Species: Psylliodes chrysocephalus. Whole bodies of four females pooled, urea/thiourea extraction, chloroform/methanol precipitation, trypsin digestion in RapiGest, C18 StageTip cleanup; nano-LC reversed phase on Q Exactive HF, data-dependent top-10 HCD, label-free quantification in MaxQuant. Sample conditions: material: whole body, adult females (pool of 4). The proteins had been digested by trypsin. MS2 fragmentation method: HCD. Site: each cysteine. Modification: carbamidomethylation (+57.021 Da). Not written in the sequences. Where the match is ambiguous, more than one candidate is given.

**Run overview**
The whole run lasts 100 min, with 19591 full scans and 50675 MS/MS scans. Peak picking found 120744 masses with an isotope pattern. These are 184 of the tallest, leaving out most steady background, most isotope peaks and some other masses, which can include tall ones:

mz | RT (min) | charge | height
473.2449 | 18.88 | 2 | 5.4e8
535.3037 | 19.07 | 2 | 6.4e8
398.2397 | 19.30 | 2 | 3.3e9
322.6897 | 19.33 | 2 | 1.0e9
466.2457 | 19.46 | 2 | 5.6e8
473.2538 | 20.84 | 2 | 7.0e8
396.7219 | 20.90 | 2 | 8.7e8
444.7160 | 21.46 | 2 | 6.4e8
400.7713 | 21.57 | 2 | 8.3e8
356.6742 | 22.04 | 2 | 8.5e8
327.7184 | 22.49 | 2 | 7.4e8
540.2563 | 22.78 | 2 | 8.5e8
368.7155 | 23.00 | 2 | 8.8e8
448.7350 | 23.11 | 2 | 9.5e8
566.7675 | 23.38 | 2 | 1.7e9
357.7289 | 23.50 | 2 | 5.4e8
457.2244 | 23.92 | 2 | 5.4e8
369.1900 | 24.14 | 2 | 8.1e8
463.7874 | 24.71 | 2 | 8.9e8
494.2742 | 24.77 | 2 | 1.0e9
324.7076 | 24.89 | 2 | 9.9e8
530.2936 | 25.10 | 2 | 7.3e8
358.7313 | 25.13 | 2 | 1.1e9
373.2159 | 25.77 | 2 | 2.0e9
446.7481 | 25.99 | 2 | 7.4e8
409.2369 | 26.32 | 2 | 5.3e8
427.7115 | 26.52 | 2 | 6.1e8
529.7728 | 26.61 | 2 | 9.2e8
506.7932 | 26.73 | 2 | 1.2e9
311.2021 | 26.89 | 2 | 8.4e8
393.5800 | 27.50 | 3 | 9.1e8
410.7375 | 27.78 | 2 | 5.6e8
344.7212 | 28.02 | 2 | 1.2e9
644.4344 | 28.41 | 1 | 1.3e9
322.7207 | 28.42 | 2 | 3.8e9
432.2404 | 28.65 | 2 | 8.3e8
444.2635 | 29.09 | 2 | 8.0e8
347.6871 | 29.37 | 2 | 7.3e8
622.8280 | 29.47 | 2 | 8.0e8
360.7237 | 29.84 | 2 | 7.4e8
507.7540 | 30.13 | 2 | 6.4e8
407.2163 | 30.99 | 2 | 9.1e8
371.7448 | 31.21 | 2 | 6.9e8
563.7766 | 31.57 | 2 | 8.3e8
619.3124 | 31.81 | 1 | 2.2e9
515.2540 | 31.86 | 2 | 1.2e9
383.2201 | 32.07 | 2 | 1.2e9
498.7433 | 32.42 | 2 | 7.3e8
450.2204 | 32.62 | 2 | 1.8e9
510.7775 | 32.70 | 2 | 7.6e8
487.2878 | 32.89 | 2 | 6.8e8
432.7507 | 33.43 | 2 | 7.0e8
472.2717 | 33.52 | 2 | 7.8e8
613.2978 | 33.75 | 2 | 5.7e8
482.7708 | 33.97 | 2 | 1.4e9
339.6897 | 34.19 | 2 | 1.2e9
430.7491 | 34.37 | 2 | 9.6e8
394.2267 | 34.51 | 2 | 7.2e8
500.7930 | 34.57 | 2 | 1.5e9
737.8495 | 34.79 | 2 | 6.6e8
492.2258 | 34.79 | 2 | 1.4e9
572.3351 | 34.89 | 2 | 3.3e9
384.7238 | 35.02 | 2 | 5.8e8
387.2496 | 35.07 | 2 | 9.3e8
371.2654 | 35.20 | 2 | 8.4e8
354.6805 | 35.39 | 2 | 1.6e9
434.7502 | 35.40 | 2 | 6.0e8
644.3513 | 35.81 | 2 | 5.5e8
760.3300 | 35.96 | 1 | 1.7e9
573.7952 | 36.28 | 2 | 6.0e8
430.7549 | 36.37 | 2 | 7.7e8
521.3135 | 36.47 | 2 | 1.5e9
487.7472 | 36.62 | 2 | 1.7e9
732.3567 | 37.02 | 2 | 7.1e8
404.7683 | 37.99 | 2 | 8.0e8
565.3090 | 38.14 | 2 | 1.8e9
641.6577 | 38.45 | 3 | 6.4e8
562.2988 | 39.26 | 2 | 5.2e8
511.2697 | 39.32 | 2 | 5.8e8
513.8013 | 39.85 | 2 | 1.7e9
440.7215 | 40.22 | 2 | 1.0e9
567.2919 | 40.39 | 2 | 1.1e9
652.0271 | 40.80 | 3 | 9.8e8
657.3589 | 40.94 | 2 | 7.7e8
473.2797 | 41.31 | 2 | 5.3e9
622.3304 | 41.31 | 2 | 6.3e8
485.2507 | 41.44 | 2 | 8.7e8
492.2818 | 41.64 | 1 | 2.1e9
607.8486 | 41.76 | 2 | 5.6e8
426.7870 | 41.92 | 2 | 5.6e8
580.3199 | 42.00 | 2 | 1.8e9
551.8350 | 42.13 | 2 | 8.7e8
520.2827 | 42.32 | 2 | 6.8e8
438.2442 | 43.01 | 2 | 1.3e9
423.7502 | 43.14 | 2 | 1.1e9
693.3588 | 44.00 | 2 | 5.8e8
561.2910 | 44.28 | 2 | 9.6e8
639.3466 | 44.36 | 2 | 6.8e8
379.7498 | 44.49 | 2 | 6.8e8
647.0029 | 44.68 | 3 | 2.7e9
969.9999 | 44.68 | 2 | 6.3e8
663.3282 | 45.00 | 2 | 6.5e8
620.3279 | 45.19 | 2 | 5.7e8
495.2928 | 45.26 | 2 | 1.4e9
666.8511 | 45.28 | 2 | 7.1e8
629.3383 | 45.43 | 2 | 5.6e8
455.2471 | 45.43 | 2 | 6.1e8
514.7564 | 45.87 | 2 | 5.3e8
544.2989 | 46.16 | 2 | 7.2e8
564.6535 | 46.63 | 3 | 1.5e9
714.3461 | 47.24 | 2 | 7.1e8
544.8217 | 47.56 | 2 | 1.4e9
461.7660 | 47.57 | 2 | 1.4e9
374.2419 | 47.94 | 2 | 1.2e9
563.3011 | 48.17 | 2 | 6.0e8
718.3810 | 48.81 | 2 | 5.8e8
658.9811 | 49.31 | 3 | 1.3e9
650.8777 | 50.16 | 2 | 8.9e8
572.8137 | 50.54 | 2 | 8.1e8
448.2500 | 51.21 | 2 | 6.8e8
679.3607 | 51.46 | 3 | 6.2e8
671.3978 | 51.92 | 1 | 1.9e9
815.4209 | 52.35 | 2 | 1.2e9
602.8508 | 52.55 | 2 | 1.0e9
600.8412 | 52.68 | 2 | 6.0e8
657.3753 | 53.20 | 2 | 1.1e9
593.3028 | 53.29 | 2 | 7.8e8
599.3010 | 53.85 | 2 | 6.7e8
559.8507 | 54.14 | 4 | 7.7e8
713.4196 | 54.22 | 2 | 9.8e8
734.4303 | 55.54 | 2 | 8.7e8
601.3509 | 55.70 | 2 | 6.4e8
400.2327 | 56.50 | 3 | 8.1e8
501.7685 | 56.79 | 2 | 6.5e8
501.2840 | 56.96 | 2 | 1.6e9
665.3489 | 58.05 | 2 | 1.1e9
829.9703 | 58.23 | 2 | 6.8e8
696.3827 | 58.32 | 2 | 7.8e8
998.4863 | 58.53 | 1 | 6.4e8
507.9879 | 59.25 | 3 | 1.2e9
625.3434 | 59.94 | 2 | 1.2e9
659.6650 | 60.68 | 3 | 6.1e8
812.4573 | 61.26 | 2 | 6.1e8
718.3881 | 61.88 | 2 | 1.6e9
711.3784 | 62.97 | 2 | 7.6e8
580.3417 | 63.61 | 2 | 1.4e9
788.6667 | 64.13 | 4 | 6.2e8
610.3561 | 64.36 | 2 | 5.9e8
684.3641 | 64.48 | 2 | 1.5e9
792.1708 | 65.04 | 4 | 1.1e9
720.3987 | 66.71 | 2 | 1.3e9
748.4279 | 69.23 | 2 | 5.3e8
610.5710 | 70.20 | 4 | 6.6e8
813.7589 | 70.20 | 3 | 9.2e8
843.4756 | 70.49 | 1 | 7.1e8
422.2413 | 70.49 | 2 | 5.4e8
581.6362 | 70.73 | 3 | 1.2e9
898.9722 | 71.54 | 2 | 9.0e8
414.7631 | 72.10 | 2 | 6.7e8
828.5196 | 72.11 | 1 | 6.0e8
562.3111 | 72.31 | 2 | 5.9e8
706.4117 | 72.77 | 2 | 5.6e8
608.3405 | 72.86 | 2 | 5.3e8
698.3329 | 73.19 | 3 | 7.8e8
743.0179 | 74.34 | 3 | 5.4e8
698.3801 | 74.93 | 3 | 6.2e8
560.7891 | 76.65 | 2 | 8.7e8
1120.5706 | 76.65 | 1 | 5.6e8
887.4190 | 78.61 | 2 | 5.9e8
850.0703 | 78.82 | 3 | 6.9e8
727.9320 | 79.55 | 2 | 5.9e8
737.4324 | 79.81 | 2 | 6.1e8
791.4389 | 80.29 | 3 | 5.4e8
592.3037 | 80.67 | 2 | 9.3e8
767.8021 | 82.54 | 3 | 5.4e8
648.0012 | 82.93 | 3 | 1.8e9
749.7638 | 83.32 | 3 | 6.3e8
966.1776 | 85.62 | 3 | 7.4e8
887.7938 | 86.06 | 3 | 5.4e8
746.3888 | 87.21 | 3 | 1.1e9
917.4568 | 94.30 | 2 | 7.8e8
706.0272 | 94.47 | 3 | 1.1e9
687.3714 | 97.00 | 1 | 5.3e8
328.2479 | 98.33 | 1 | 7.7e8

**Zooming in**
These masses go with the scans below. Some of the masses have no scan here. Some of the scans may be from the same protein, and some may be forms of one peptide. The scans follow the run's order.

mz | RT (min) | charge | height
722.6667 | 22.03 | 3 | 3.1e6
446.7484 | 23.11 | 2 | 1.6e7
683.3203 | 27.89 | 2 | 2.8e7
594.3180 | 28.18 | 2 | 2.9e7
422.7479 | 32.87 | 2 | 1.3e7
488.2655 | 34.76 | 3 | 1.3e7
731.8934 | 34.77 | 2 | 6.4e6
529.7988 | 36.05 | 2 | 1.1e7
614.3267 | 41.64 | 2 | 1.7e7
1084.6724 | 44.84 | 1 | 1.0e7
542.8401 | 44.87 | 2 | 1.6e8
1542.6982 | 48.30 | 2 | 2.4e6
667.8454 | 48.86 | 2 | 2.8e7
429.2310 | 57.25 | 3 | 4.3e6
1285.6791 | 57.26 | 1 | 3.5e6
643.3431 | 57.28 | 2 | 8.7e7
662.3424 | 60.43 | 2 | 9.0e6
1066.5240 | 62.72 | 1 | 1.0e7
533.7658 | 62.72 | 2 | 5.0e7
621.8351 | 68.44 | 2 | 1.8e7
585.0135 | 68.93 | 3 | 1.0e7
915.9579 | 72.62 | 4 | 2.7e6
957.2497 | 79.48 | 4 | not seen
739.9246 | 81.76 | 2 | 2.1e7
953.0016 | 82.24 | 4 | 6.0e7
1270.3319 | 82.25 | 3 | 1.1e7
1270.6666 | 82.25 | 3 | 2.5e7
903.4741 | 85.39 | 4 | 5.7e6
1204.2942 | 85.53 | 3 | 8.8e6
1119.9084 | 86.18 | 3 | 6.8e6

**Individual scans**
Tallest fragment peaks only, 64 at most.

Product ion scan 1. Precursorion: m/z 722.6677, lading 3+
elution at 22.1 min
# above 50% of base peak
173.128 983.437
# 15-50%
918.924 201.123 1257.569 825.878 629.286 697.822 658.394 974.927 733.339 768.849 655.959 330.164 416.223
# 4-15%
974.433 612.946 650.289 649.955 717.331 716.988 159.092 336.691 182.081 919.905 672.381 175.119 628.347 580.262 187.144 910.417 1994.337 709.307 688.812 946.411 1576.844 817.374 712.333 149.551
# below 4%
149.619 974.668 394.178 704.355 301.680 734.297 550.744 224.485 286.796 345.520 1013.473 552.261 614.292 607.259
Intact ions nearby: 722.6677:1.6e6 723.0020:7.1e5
Likeliest peptide: SLEWNAAHPEEDDAGKGSPR
Confidence: 99%
Peak labels:
imm. W	159.092
a2	173.128
y1	175.119
b2	201.123
b3	330.164
y7 2+	336.691
y4	416.223
y17 3+	612.946
y12 2+	629.286
y18 3+	655.959
y7	672.381
y13-H2O 2+	688.812
y13 2+	697.822
prec-NH3 3+	716.988
y14 2+	733.339
y15 2+	768.849
y16-NH3 2+	817.374
y16 2+	825.878
y17-NH3 2+	910.417
y17 2+	918.924
y18-H2O 2+	974.433
y18-NH3 2+	974.927
y18 2+	983.437
y10-H2O	1013.473
y12	1257.569

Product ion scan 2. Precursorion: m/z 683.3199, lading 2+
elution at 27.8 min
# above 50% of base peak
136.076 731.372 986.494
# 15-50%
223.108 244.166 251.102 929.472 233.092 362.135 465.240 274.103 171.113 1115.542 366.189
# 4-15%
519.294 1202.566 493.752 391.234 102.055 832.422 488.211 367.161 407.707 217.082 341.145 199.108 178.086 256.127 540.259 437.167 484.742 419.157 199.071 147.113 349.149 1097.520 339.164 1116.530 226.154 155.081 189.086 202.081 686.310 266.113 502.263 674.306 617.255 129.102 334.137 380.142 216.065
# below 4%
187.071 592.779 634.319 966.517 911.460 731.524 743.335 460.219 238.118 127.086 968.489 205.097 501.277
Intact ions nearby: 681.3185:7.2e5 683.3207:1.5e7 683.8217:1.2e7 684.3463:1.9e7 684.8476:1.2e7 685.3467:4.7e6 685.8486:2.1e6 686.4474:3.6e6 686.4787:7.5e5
Likeliest peptide: YSEGPTPDQFPK
Confidence: 99%
Peak labels:
imm. E	102.055
internal GP-CO	127.086
y1-H2O	129.102
imm. Y	136.076
y1	147.113
internal GP	155.081
internal PT-CO	171.113
internal EG	187.071
internal SE-CO	189.086
internal SE-H2O	199.071
internal PT	199.108
internal SE	217.082
a2	223.108
y2-H2O	226.154
b2-H2O	233.092
internal GPT-H2O	238.118
y2	244.166
b2	251.102
internal GPT	256.127
internal SEG	274.103
internal PDQ	341.145
b3-H2O	362.135
y6 2+	366.189
b3	380.142
y3	391.234
y7-H2O 2+	407.707
b4-H2O	419.157
b4	437.167
y8 2+	465.240
y9-H2O 2+	484.742
internal PDQF	488.211
y9 2+	493.752
y4-NH3	502.263
y4	519.294
y11-H2O 2+	592.779
b6-H2O	617.255
y5	634.319
internal PTPDQF	686.310
y6	731.372
y7	832.422
y8-H2O	911.460
y8	929.472
y9-H2O	968.489
y9	986.494
y10-H2O	1097.520
y10	1115.542
y11	1202.566

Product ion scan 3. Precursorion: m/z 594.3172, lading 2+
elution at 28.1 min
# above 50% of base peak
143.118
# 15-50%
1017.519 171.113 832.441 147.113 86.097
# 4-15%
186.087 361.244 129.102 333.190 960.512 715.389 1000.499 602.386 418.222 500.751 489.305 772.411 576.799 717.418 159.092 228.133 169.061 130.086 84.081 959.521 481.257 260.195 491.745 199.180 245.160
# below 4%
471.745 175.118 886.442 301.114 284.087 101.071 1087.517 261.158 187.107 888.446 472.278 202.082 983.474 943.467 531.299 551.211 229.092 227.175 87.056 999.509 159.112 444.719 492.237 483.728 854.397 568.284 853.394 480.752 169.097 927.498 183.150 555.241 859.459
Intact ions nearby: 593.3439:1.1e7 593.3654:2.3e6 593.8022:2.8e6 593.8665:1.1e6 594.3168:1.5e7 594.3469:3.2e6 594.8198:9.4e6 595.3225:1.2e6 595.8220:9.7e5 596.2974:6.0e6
Likeliest peptide: GIGQDDLQTIK
Confidence: 99%
Peak labels:
imm. K-NH3	84.081
imm. L/I	86.097
imm. Q	101.071
y1-H2O	129.102
y1-NH3	130.086
a2	143.118
y1	147.113
b2	171.113
internal GQ	186.087
b3	228.133
y2	260.195
internal GQD	301.114
y3	361.244
y8-H2O 2+	471.745
y4-NH3	472.278
y8 2+	480.752
y4	489.305
y9-NH3 2+	500.751
y5	602.386
y6	717.418
y7	832.441
y8-NH3	943.467
y8	960.512
y9-H2O	999.509
y9-NH3	1000.499
y9	1017.519

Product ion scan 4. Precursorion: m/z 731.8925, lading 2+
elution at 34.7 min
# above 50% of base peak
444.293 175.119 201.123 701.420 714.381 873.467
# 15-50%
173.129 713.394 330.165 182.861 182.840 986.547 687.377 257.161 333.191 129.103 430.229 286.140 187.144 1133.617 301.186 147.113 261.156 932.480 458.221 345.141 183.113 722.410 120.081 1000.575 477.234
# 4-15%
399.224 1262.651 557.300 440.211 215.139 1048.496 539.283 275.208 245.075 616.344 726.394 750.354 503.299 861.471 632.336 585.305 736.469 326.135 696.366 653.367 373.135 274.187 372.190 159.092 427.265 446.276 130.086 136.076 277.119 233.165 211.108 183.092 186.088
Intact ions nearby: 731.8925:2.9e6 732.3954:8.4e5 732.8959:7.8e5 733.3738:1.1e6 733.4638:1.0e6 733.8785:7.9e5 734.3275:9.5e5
Likeliest peptide: SLEFLGDPETVKK
Confidence: 99%
Peak labels:
imm. F	120.081
y1-H2O	129.103
y1-NH3	130.086
y1	147.113
a2	173.129
b2-H2O	183.113
b2	201.123
y2	275.208
internal LGD	286.140
b3	330.165
b4	477.234
y6	701.420
y8	873.467
y9	986.547
y10	1133.617
y11	1262.651

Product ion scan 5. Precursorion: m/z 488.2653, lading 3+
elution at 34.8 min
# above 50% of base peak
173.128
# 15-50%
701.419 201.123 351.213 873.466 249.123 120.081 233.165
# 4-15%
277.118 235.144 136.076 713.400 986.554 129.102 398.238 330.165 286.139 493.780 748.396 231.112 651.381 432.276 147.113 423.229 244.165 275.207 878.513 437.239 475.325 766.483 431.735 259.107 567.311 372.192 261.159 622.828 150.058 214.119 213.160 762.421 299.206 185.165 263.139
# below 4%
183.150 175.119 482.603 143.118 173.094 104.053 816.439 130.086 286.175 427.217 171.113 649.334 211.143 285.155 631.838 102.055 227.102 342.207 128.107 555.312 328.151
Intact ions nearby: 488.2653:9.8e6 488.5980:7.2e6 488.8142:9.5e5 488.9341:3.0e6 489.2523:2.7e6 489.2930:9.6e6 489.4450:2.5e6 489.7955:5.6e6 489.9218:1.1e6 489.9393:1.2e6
The same neutral mass as scan 4, in a different charge state and at about the same time. The peaks in common include that scan's b2, b3, y1, y2, y6, y8 and y9.
Likeliest peptide: SLEFLGDPETVKK
Confidence: 99%
Peak labels:
imm. E	102.055
imm. F	120.081
y1-H2O	129.102
y1-NH3	130.086
internal LG-CO	143.118
y1	147.113
internal LG	171.113
a2	173.128
b2	201.123
internal PE	227.102
internal FL-CO	233.165
internal EF-CO	249.123
internal EF-H2O	259.107
internal FL	261.159
y2	275.207
internal EF	277.118
internal LGD	286.139
internal PET	328.151
b3	330.165
y6-H2O 2+	342.207
y6 2+	351.213
internal PETV	427.217
y8 2+	437.239
y4	475.325
y9 2+	493.780
internal PETVK	555.312
y10 2+	567.311
y11-H2O 2+	622.828
y11 2+	631.838
y6	701.419
y7	816.439
y8	873.466
y9	986.554

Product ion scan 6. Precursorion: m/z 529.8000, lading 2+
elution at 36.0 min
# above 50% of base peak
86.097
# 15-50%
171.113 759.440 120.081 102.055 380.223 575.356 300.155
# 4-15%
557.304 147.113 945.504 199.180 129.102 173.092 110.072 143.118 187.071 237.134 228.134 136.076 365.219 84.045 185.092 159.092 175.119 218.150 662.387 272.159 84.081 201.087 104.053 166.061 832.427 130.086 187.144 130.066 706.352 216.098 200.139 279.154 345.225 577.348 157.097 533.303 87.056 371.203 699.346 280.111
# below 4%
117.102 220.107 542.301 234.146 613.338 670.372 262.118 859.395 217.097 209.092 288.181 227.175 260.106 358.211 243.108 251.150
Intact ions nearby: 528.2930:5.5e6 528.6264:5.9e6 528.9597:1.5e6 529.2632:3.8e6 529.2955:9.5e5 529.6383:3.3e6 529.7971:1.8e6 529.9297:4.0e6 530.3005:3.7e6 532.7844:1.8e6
Likeliest peptide: LGEPSPLFAK
Confidence: 99%
Peak labels:
imm. E-H2O	84.045
imm. K-NH3	84.081
imm. L/I	86.097
imm. E	102.055
imm. F	120.081
y1-H2O	129.102
y1-NH3	130.086
a2	143.118
y1	147.113
internal PS-CO	157.097
b2	171.113
internal PS	185.092
internal GE	187.071
y2-H2O	200.139
y2	218.150
a3	272.159
y5 2+	288.181
b3	300.155
internal PLF	358.211
y3	365.219
y7 2+	380.223
internal PSPLF	542.301
y5	575.356
internal PSPLFA	613.338
y6	662.387
y7	759.440
y9	945.504

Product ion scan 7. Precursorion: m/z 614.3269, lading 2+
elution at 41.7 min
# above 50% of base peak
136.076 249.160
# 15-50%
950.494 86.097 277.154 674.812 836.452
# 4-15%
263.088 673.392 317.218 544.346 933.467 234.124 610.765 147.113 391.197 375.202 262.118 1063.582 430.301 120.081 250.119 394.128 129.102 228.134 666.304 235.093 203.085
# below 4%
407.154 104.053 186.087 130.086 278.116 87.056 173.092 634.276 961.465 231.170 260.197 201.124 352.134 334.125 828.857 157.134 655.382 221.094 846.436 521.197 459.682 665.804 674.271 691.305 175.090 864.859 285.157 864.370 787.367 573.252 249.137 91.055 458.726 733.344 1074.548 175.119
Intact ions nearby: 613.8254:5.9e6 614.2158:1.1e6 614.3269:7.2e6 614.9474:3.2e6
Likeliest peptide: YLNYENLGIK selected as M+1
Confidence: 99%
Peak labels:
imm. L/I	86.097
imm. N	87.056
y1-H2O	129.102
y1-NH3	130.086
imm. Y	136.076
y1	147.113
internal LN	228.134
a2	249.160
y2	260.197
b2	277.154
internal NLG	285.157
y3	317.218
b3	391.197
internal NYE	407.154
y4	430.301
internal NYEN	521.197
y5	544.346
y6-H2O	655.382
y6	673.392
y7	836.452
y8-NH3	933.467
y8	950.494
y9	1063.582

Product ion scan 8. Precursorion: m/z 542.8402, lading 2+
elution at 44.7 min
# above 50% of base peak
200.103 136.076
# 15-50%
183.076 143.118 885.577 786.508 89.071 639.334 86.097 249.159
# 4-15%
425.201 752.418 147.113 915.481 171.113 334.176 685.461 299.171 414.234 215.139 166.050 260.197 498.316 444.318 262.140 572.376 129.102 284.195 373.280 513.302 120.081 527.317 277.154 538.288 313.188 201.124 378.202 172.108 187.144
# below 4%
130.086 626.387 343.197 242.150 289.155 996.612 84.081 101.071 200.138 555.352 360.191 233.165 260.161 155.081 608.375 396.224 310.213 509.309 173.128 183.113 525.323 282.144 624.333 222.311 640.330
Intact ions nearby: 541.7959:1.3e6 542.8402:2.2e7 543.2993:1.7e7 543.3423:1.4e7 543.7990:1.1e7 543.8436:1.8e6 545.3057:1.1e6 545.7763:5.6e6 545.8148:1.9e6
Likeliest peptide: AQVTLQAILK
Confidence: 99%
Peak labels:
imm. K-NH3	84.081
imm. L/I	86.097
imm. Q	101.071
y1-H2O	129.102
y1-NH3	130.086
y1	147.113
a2	172.108
internal VT-CO	173.128
b2-NH3	183.076
internal VT-H2O	183.113
internal TL-CO	187.144
b2	200.103
internal VT	201.124
internal TL	215.139
internal LQ	242.150
y2	260.197
b3-NH3	282.144
b3	299.171
internal LQA	313.188
internal TLQ	343.197
y3	373.280
internal TLQA	414.234
y4	444.318
y9-H2O 2+	498.316
b5	513.302
y5-NH3	555.352
y5	572.376
b6-NH3	624.333
y6	685.461
y7	786.508
y8	885.577
y9-NH3	996.612
Another precursor seems to contribute: GLYITIYDK (2+, m/z 543.30): b2 171.113, y2 262.140, b3 334.176, y3 425.201, y4 538.288, y5 639.334, y6 752.418, y7 915.481

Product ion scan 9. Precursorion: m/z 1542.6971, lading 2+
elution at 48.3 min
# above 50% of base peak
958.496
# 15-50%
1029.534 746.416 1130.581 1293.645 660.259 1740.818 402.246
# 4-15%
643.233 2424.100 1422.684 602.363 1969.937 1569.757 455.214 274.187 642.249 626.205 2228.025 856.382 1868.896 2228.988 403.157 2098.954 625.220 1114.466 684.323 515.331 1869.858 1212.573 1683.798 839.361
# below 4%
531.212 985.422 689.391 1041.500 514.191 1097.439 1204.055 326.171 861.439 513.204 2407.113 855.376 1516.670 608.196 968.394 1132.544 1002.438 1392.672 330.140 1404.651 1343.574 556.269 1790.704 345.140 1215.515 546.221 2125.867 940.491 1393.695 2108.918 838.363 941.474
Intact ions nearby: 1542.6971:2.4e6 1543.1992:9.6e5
Likeliest peptide: NSNSQEPVEETQGNFEYTAPDGSSIQVR selected as M+1
Confidence: 99%
Peak labels:
y2	274.187
internal EPV	326.171
internal NSQ	330.140
internal SQE	345.140
y3	402.246
b4	403.157
internal EPVE	455.214
b5-H2O	513.204
b5-NH3	514.191
y4	515.331
b5	531.212
y5	602.363
b6-H2O	642.249
b6-NH3	643.233
b6	660.259
internal PVEETQ	684.323
y6	689.391
y7	746.416
b8-H2O	838.363
b8-NH3	839.361
b8	856.382
y8	861.439
y9-H2O	940.491
y9-NH3	941.474
y9	958.496
b9-NH3	968.394
b9	985.422
y10	1029.534
b10-NH3	1097.439
b10	1114.466
y11	1130.581
y22-NH3 2+	1204.055
y22 2+	1212.573
b11	1215.515
y12	1293.645
b12	1343.574
y13	1422.684
y14	1569.757
y15	1683.798
y16	1740.818
y18	1969.937
y19	2098.954
y20	2228.025
y22-NH3	2407.113

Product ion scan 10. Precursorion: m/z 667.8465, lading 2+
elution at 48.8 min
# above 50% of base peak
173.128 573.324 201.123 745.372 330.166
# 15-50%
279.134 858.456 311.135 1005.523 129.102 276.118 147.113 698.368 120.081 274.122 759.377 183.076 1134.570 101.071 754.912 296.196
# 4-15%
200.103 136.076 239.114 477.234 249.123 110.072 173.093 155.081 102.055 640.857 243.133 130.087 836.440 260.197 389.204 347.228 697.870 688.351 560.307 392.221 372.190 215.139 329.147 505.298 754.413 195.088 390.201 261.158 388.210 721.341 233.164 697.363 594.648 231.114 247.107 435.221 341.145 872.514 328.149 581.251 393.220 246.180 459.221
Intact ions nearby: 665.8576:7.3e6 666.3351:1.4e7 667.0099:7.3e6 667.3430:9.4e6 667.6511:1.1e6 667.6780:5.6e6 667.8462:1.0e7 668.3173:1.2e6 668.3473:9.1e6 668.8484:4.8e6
Relative to scan 4, this peptide measures about 128.09 Da lighter. Shared peaks include that scan's b2, b3, b4 and y1. Moved by the same mass: scan 4's y6 to 573.324 (y5 here), y8 to 745.372 (y7 here), y9 to 858.456 (y8 here), y10 to 1005.523 (y9 here), y11 to 1134.570 (y10 here).
Likeliest peptide: SLEFLGDPETVK
Confidence: 99%
Peak labels:
imm. E	102.055
imm. F	120.081
y1-H2O	129.102
y1-NH3	130.087
y1	147.113
a2	173.128
b2	201.123
internal LE-CO	215.139
internal FL-CO	233.164
internal LE	243.133
y2	246.180
internal FL	261.158
internal PET	328.149
b3	330.166
y3	347.228
internal LEF-H2O	372.190
internal LEF	390.201
b4-H2O	459.221
b4	477.234
y5	573.324
y6	688.351
y7	745.372
y8	858.456
y9	1005.523
y10	1134.570

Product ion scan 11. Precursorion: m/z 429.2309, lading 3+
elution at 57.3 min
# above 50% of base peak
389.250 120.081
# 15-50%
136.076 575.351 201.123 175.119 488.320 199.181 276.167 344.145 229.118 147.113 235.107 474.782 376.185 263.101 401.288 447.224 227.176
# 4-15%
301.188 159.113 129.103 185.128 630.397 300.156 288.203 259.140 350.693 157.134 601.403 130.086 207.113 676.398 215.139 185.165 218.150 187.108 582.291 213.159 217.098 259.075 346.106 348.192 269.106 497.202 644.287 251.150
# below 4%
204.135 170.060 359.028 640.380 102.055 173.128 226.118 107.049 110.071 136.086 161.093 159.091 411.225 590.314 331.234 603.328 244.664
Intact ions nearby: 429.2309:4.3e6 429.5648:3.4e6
Likeliest peptide: FDIAYTSVLTR
Confidence: 99%
Peak labels:
imm. F	120.081
imm. Y	136.076
internal IA-CO	157.134
internal SV-CO	159.113
y1	175.119
internal IA	185.128
internal VL-CO	185.165
internal SV	187.108
internal DI-CO	201.123
internal VL	213.159
internal LT	215.139
internal DI	229.118
a2	235.107
y4 2+	244.664
y2-NH3	259.140
b2	263.101
y2	276.167
internal DIA	300.156
a3	348.192
b3	376.185
y3	389.250
y7-H2O 2+	411.225
b4	447.224
y4	488.320
y5	575.351
y6	676.398

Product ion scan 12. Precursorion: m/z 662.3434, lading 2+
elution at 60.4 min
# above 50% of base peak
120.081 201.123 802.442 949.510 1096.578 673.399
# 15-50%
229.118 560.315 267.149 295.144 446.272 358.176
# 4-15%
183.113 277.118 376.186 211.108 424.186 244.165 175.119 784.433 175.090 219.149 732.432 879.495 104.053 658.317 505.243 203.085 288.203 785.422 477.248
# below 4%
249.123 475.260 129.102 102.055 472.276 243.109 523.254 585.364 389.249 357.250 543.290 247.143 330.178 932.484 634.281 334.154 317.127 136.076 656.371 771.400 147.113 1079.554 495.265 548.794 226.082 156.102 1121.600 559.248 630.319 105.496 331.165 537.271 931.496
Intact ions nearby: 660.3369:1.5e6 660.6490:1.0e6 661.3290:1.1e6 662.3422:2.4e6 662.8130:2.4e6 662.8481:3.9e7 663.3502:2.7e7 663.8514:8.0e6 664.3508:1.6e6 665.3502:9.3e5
Likeliest peptide: MANQFFIDLPK
Confidence: 99%
Peak labels:
imm. M	104.053
imm. F	120.081
y1-H2O	129.102
y1	147.113
a2	175.090
b2	203.085
y2	244.165
b3	317.127
y3	357.250
y4	472.276
y5	585.364
y6	732.432
y7	879.495
y9	1121.600
Another precursor seems to contribute: EVFFELNGTLR (2+, m/z 662.85): y1 175.119, b2 229.118, y2 288.203, b3 376.186, y3 389.249, y4 446.272, b4 523.254, y5 560.315, y6 673.399, y7 802.442, y8 949.510, y9 1096.578

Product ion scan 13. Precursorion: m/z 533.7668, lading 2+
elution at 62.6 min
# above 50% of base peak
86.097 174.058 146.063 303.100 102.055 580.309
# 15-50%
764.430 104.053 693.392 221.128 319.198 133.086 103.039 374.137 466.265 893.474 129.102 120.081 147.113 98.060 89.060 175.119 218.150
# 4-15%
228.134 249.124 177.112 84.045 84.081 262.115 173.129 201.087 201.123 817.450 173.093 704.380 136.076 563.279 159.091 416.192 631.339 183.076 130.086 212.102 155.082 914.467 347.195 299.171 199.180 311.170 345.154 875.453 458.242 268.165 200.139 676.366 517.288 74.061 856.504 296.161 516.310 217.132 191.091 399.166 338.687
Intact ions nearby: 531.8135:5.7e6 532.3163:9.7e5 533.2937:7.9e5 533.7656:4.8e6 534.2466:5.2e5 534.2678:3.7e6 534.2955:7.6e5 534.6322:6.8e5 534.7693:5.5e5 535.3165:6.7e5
Likeliest peptide: [+42.0106]-MEAINFTAK
Confidence: 99%
Peak labels:
imm. T	74.061
imm. E-H2O	84.045
imm. K-NH3	84.081
imm. L/I	86.097
imm. E	102.055
imm. M	104.053
imm. F	120.081
y1-H2O	129.102
y1-NH3	130.086
a1	146.063
y1	147.113
internal TA-H2O	155.082
internal TA	173.093
b1	174.058
internal EA-H2O	183.076
y2-H2O	200.139
internal EA	201.087
y2-NH3	201.123
y2	218.150
internal FT-CO	221.128
internal IN	228.134
internal FT	249.124
internal AIN	299.171
b2	303.100
y3	319.198
y6-NH3 2+	338.687
b3	374.137
y4	466.265
y5-NH3	563.279
y5	580.309
y6-NH3	676.366
y6	693.392
y7	764.430
y8	893.474

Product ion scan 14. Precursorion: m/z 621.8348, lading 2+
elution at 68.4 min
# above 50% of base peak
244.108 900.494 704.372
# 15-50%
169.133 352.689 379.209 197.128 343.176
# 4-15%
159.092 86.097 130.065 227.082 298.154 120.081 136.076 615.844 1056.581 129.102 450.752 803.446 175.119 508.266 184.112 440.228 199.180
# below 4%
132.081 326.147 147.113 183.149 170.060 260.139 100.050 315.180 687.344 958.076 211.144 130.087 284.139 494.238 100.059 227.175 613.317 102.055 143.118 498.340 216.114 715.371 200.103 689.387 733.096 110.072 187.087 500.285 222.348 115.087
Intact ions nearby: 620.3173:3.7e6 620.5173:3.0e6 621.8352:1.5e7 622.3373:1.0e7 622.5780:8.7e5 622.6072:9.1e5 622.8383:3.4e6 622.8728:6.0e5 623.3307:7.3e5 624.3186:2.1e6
Likeliest peptide: WGVPVPLDGFR
Confidence: 99%
Peak labels:
imm. L/I	86.097
imm. F	120.081
imm. W	159.092
internal VP-CO	169.133
y1	175.119
internal PL-CO	183.149
internal VP	197.128
internal PL	211.144
a2	216.114
b2	244.108
a3	315.180
b3	343.176
y6 2+	352.689
y3	379.209
b4	440.228
y8 2+	450.752
y4	494.238
y9 2+	500.285
prec-NH3 2+	613.317
y6-NH3	687.344
y6	704.372
y7	803.446
y8	900.494
y10	1056.581

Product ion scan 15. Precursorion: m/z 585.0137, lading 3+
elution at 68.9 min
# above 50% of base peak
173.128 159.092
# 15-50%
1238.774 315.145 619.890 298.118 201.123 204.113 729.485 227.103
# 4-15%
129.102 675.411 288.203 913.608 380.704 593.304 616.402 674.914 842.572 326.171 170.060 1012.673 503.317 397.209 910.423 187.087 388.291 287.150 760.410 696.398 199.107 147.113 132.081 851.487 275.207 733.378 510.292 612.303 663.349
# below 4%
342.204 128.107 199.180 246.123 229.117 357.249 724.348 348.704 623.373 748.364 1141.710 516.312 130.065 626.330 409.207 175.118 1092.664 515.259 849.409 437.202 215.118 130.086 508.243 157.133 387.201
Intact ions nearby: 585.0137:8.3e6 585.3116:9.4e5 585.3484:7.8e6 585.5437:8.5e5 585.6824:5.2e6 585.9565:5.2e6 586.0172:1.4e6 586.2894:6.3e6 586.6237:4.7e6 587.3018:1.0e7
Likeliest peptide: TVWQPEVAILLDLKK
Confidence: 99%
Peak labels:
y1-H2O	129.102
y1-NH3	130.086
y1	147.113
imm. W	159.092
a2	173.128
internal PE-CO	199.107
b2	201.123
internal PE	227.103
internal EV	229.117
y2	275.207
internal WQ-CO	287.150
internal WQ	315.145
internal PEV	326.171
internal LLD	342.204
b3	387.201
y3	388.291
internal PEVA	397.209
y4	503.317
internal PEVAI	510.292
b4	515.259
y5	616.402
y11 2+	619.890
internal PEVAIL	623.373
y12-H2O 2+	674.914
y12-NH3 2+	675.411
y6	729.485
y7	842.572
y8	913.608
y9	1012.673
y10	1141.710
y11	1238.774

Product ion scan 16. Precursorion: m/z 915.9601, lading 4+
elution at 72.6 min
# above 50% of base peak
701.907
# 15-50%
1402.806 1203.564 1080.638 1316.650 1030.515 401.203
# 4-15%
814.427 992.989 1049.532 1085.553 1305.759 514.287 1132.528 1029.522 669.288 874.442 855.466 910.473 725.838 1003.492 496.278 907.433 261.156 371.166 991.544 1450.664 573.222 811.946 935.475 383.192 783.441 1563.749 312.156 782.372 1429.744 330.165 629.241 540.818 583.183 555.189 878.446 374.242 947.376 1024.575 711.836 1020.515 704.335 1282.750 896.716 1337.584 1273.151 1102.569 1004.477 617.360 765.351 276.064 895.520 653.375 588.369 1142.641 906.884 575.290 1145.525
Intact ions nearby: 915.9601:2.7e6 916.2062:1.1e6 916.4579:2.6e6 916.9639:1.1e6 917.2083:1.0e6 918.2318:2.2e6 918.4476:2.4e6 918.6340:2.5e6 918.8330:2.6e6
Likeliest peptide: NQQSDPNYKFDLIIDCSGYPPAIEHAVTILNK
Confidence: 99%
Peak labels:
y2	261.156
internal DC	276.064
b3	371.166
y3	374.242
b5	573.222
y5	588.369
y12 2+	653.375
b11 2+	669.288
y13 2+	701.907
b12 2+	725.838
internal PNYKFD	765.351
b13 2+	782.372
y14 2+	783.441
y15 2+	811.946
y16 2+	855.466
y8	895.520
y17 2+	935.475
b8	947.376
y18 2+	992.989
y9	1024.575
y19 2+	1049.532
y12	1305.759
b11	1337.584
y13	1402.806
b12	1450.664
b13	1563.749

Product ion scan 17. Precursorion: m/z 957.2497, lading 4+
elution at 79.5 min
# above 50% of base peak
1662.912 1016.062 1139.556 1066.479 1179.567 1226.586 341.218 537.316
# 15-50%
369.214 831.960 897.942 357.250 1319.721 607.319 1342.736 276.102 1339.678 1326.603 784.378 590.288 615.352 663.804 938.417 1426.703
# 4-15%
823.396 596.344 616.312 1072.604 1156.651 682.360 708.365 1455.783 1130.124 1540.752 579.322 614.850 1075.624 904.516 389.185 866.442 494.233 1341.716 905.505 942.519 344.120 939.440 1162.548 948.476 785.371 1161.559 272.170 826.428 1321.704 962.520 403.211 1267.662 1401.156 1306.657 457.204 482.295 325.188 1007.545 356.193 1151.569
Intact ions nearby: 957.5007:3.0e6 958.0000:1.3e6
Likeliest peptide: HLDQLTDDQIM[+15.9949]QLNLPTGIPFVYTLDDNLKPIK selected as M+1
Confidence: 90%
Also possible: HLDQLTDDQIM[+15.9949]QLN[+0.9840]LPTGIPFVYTLDDNLKPIK [10%]
Peak labels for the leading candidate:
internal M[+15.9949]Q	276.102
internal NLP	325.188
internal LNL	341.218
internal QLN	356.193
y3	357.250
internal LPTG	369.214
internal QIM[+15.9949]	389.185
b4	494.233
a5	579.322
b10 2+	590.288
b5	607.319
b11 2+	663.804
b6	708.365
b13 2+	784.378
b7	823.396
y14 2+	831.960
b15 2+	897.942
b8	938.417
y8	942.519
y18-NH3 2+	1007.545
y18 2+	1016.062
b9	1066.479
y19 2+	1072.604
a10	1151.569
y10	1156.651
b10-H2O	1161.559
b10-NH3	1162.548
b10	1179.567
y11	1319.721
b11	1326.603
y14	1662.912

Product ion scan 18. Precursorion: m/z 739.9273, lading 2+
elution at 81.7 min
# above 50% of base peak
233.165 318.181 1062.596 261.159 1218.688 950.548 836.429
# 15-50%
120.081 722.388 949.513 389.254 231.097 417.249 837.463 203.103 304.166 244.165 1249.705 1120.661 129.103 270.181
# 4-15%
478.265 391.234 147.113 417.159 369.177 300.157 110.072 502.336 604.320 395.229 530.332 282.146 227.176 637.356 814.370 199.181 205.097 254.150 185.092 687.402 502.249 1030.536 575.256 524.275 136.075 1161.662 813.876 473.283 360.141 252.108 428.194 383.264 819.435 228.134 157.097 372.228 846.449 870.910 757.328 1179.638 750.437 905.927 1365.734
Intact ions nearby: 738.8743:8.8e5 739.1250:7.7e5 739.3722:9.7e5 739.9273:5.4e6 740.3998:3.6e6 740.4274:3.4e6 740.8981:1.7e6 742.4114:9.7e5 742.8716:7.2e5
Likeliest peptide: IFGVLINPFSFPK
Confidence: 99%
Peak labels:
imm. F	120.081
y1-H2O	129.103
y1	147.113
internal GV	157.097
internal LI-CO	199.181
internal FG	205.097
internal LI	227.176
internal IN	228.134
a2	233.165
y2	244.165
b2	261.159
internal GVL	270.181
internal FGV	304.166
b3	318.181
internal GVLI	383.264
a4	389.254
y3	391.234
b4	417.249
y4	478.265
a5	502.336
b5	530.332
y6	722.388
y7	836.429
y8	949.513
y9	1062.596
y10	1161.662
y11	1218.688
Another precursor seems to contribute: TEEGILSILETFK (2+, m/z 740.40): b2 231.097, b3 360.141, y3 395.229, b4 417.159, y4 524.275, y5 637.356, y6 750.437, y8 950.548, y10 1120.661, y11 1249.705

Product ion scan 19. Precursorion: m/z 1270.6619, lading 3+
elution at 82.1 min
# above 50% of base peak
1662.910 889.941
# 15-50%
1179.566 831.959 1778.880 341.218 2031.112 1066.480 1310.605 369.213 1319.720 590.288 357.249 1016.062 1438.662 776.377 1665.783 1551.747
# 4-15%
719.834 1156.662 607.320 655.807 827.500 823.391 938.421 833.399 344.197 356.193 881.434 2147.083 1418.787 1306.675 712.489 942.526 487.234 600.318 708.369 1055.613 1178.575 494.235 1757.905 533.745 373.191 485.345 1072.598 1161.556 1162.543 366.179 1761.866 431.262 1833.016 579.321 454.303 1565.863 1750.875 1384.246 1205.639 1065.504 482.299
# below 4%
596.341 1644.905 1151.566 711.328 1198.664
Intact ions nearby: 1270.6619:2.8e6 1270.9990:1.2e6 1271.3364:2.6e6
Likeliest peptide: HLDQLTDDQIMQLNLPTGIPFVYTLDDNLKPIK selected as M+1
Confidence: 99%
Peak labels:
internal LNL	341.218
internal PFV	344.197
internal QLN	356.193
y3	357.249
b3	366.179
internal LPTG	369.213
internal QIM	373.191
y4	485.345
internal MQLN	487.234
b4	494.235
b9 2+	533.745
a5	579.321
b10 2+	590.288
b5	607.320
b11 2+	655.807
b6	708.369
b12-NH3 2+	711.328
b12 2+	719.834
b13 2+	776.377
b7	823.391
y7	827.500
y14 2+	831.959
b14 2+	833.399
b15-NH3 2+	881.434
b15 2+	889.941
b8	938.421
y8	942.526
y18 2+	1016.062
y9	1055.613
b9	1066.480
y19 2+	1072.598
a10	1151.566
y10	1156.662
b10-H2O	1161.556
b10-NH3	1162.543
b10	1179.566
b11	1310.605
y11	1319.720
y12	1418.787
b12	1438.662
b13	1551.747
y13	1565.863
y14-H2O	1644.905
y14	1662.910
b14	1665.783
a15	1750.875
b15	1778.880
y16	1833.016
y18	2031.112
b19	2147.083

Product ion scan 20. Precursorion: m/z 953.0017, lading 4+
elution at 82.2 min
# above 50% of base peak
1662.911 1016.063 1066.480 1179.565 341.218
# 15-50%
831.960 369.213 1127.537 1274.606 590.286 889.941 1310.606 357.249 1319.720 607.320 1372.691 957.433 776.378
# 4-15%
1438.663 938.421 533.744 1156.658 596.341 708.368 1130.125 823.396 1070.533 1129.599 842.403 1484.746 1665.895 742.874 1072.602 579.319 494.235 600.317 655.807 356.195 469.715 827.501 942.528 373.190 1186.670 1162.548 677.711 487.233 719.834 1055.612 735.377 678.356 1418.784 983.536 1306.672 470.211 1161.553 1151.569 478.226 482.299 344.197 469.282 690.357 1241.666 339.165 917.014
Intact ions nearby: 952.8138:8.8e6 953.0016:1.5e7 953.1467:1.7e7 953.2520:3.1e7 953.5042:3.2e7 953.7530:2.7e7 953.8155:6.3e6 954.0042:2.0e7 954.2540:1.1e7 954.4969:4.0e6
Likeliest peptide: HLDQLTDDQIMQLNLPTGIPFVYTLDDNLKPIK
Confidence: 99%
Peak labels:
internal LNL	341.218
internal PFV	344.197
internal QLN	356.195
y3	357.249
internal LPTG	369.213
internal QIM	373.190
b8 2+	469.715
internal MQLN	487.233
b4	494.235
b9 2+	533.744
b10 2+	590.286
b5	607.320
b11 2+	655.807
y18 3+	677.711
b6-H2O	690.357
b6	708.368
b12 2+	719.834
b13 2+	776.378
b7	823.396
y7	827.501
y14 2+	831.960
b15 2+	889.941
y16 2+	917.014
b8	938.421
y8	942.528
y18 2+	1016.063
y9	1055.612
b9	1066.480
y19 2+	1072.602
a10	1151.569
y10	1156.658
b10-H2O	1161.553
b10-NH3	1162.548
b10	1179.565
b11	1310.606
y11	1319.720
y12	1418.784
b12	1438.663
y14	1662.911

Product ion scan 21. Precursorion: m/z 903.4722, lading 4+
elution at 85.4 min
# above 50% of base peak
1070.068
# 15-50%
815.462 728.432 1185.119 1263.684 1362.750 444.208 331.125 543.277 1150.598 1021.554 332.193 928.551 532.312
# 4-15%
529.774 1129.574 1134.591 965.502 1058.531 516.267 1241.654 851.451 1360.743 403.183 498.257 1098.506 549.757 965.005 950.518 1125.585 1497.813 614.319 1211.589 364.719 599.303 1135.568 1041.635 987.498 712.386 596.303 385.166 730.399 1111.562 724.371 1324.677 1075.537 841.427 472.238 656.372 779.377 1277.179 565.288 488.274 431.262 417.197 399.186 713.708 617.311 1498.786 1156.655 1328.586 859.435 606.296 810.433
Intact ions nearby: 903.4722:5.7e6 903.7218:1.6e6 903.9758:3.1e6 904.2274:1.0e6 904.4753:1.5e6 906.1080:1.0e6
Likeliest peptide: VSDTITLEQAALTEPLSCLAHGFDIISPVTVGQK
Confidence: 99%
Peak labels:
y3	332.193
y7 2+	364.719
b4-H2O	385.166
b4	403.183
internal SDTI	417.197
y4	431.262
internal TLEQ	472.238
a5	488.274
b5-H2O	498.257
b5	516.267
y5	532.312
b6-H2O	599.303
b6	617.311
b7-H2O	712.386
y20 3+	713.708
y7	728.432
b7	730.399
y8	815.462
b8-H2O	841.427
b8	859.435
y9	928.551
y18 2+	965.005
y18 2+ iso1	965.502
b9	987.498
y19 2+	1021.554
y10	1041.635
b10	1058.531
y20 2+	1070.068
b11-H2O	1111.562
y21-H2O 2+	1125.585
b11	1129.574
y21 2+	1134.591
y11	1156.655
y22 2+	1185.119
y23 2+	1241.654
y24 2+	1277.179
y13	1360.743
y14	1497.813

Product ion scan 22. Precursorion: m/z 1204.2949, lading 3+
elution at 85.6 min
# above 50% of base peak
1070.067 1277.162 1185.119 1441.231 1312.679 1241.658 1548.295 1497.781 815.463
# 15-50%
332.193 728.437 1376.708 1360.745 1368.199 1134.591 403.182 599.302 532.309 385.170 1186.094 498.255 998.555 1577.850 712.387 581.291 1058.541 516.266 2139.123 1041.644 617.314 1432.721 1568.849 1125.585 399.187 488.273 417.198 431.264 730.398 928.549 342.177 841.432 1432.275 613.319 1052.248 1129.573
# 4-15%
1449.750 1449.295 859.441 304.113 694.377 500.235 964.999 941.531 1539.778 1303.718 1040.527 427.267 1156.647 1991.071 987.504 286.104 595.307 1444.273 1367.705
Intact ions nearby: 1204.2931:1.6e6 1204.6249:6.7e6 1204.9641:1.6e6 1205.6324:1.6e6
The same neutral mass as scan 21, in a different charge state and at about the same time. Shared peaks include that scan's y13, y14, y18 2+, y20 2+, y21 2+, y22 2+, y23 2+ and y24 2+.
Likeliest peptide: VSDTITLEQAALTEPLSCLAHGFDIISPVTVGQK
Confidence: 99%
Peak labels:
internal SDT-H2O	286.104
internal SDT	304.113
y3	332.193
b4-H2O	385.170
b4	403.182
internal SDTI	417.198
y4	431.264
a5	488.273
b5-H2O	498.255
b5	516.266
y5	532.309
b6-H2O	599.302
b6	617.314
b7-H2O	712.387
y7	728.437
b7	730.398
y8	815.463
b8-H2O	841.432
b8	859.441
y9	928.549
y18 2+	964.999
b9	987.504
b10-H2O	1040.527
y10	1041.644
b10	1058.541
y20 2+	1070.067
y21-H2O 2+	1125.585
b11	1129.573
y21 2+	1134.591
y11	1156.647
y22 2+	1185.119
y23 2+	1241.658
y24 2+	1277.162
y12	1303.718
y25 2+	1312.679
y13	1360.745
y26-H2O 2+	1367.705
y26-NH3 2+	1368.199
y26 2+	1376.708
y27-NH3 2+	1432.721
y27 2+	1441.231
y14	1497.781
y29-NH3 2+	1539.778
y29 2+	1548.295
y15	1568.849
y20	2139.123

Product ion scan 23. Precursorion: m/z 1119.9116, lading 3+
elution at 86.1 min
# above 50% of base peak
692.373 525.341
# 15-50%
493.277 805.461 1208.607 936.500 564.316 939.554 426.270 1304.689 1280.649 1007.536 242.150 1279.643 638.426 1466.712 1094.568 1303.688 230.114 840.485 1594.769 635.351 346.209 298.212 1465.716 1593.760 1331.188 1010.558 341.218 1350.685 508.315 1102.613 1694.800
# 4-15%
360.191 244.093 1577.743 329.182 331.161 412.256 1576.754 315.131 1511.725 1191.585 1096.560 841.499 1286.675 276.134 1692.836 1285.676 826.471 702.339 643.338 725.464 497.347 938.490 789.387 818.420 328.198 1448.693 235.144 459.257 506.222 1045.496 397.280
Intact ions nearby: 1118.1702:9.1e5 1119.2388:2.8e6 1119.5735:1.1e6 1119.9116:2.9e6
Likeliest peptide: unidentified

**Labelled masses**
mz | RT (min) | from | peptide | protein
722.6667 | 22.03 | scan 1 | SLEWNAAHPEEDDAGKGSPR | Uncharacterized protein (A0A9P0GC42)
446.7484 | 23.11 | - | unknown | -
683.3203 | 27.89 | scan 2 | YSEGPTPDQFPK | Phosphoglycerate mutase (A0A9P0CMQ4)
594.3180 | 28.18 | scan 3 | GIGQDDLQTIK | Phosphoglycerate mutase (A0A9P0CMQ4)
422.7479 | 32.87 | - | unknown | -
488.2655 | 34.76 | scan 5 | SLEFLGDPETVKK | Phosphoglycerate mutase (A0A9P0CMQ4)
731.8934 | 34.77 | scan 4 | SLEFLGDPETVKK | Phosphoglycerate mutase (A0A9P0CMQ4)
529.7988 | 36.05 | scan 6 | LGEPSPLFAK | Methionine--tRNA ligase, cytoplasmic (A0A9P0D586)
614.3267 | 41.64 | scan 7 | YLNYENLGIK selected as M+1 | Enoyl reductase (ER) domain-containing protein (A0A9P0CY39)
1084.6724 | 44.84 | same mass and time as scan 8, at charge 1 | AQVTLQAILK | Phosphoglycerate mutase (A0A9P0CMQ4)
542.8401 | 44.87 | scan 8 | AQVTLQAILK | Phosphoglycerate mutase (A0A9P0CMQ4)
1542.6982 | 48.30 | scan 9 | NSNSQEPVEETQGNFEYTAPDGSSIQVR selected as M+1 | Uncharacterized protein (A0A9P0GC42)
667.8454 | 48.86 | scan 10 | SLEFLGDPETVK | Phosphoglycerate mutase (A0A9P0CMQ4)
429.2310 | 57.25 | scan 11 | FDIAYTSVLTR | Phosphoglycerate mutase (A0A9P0CMQ4)
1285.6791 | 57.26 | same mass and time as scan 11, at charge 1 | FDIAYTSVLTR | Phosphoglycerate mutase (A0A9P0CMQ4)
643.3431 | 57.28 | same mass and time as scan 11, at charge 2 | FDIAYTSVLTR | Phosphoglycerate mutase (A0A9P0CMQ4)
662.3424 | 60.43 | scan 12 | MANQFFIDLPK | Methionine--tRNA ligase, cytoplasmic (A0A9P0D586)
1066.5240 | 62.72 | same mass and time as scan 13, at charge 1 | [+42.0106]-MEAINFTAK | Enoyl reductase (ER) domain-containing protein (A0A9P0CY39)
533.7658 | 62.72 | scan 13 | [+42.0106]-MEAINFTAK | Enoyl reductase (ER) domain-containing protein (A0A9P0CY39)
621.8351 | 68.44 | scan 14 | WGVPVPLDGFR | Methionine--tRNA ligase, cytoplasmic (A0A9P0D586)
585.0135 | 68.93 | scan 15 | TVWQPEVAILLDLKK | Methionine--tRNA ligase, cytoplasmic (A0A9P0D586)
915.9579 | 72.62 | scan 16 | NQQSDPNYKFDLIIDCSGYPPAIEHAVTILNK | Enoyl reductase (ER) domain-containing protein (A0A9P0CY39)
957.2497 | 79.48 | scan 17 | HLDQLTDDQIM[+15.9949]QLNLPTGIPFVYTLDDNLKPIK selected as M+1 | Phosphoglycerate mutase (A0A9P0CMQ4)
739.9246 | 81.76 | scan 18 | IFGVLINPFSFPK | Enoyl reductase (ER) domain-containing protein (A0A9P0CY39)
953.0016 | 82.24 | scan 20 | HLDQLTDDQIMQLNLPTGIPFVYTLDDNLKPIK | Phosphoglycerate mutase (A0A9P0CMQ4)
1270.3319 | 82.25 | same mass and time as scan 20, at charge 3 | HLDQLTDDQIMQLNLPTGIPFVYTLDDNLKPIK | Phosphoglycerate mutase (A0A9P0CMQ4)
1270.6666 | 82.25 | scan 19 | HLDQLTDDQIMQLNLPTGIPFVYTLDDNLKPIK selected as M+1 | Phosphoglycerate mutase (A0A9P0CMQ4)
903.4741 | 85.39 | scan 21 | VSDTITLEQAALTEPLSCLAHGFDIISPVTVGQK | Enoyl reductase (ER) domain-containing protein (A0A9P0CY39)
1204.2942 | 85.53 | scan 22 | VSDTITLEQAALTEPLSCLAHGFDIISPVTVGQK | Enoyl reductase (ER) domain-containing protein (A0A9P0CY39)
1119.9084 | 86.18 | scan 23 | unknown | -

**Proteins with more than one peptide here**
- Scans 1 and 9: 2 peptides of Uncharacterized protein (PSYICH_LOCUS5428, A0A9P0GC42). These scans cover residues 70-97 and 125-144 of its 146 residues.
- Scans 2, 3, 4, 5, 8, 10, 11, 17, 19 and 20: 7 peptides of Phosphoglycerate mutase (PSYICH_LOCUS4495, A0A9P0CMQ4). These scans cover residues 85-116, 175-186 and 230-275 of its 287 residues.
- Scans 6, 12, 14 and 15: 4 peptides of Methionine--tRNA ligase, cytoplasmic (PSYICH_LOCUS14712, A0A9P0D586). These scans cover residues 443-453, 496-506, 792-801 and 857-871 of its 957 residues.
- Scans 7, 13, 16, 18, 21 and 22: 5 peptides of Enoyl reductase (ER) domain-containing protein (PSYICH_LOCUS8533, A0A9P0CY39). These scans cover residues 1-9, 137-170, 226-257, 287-299 and 311-320 of its 346 residues.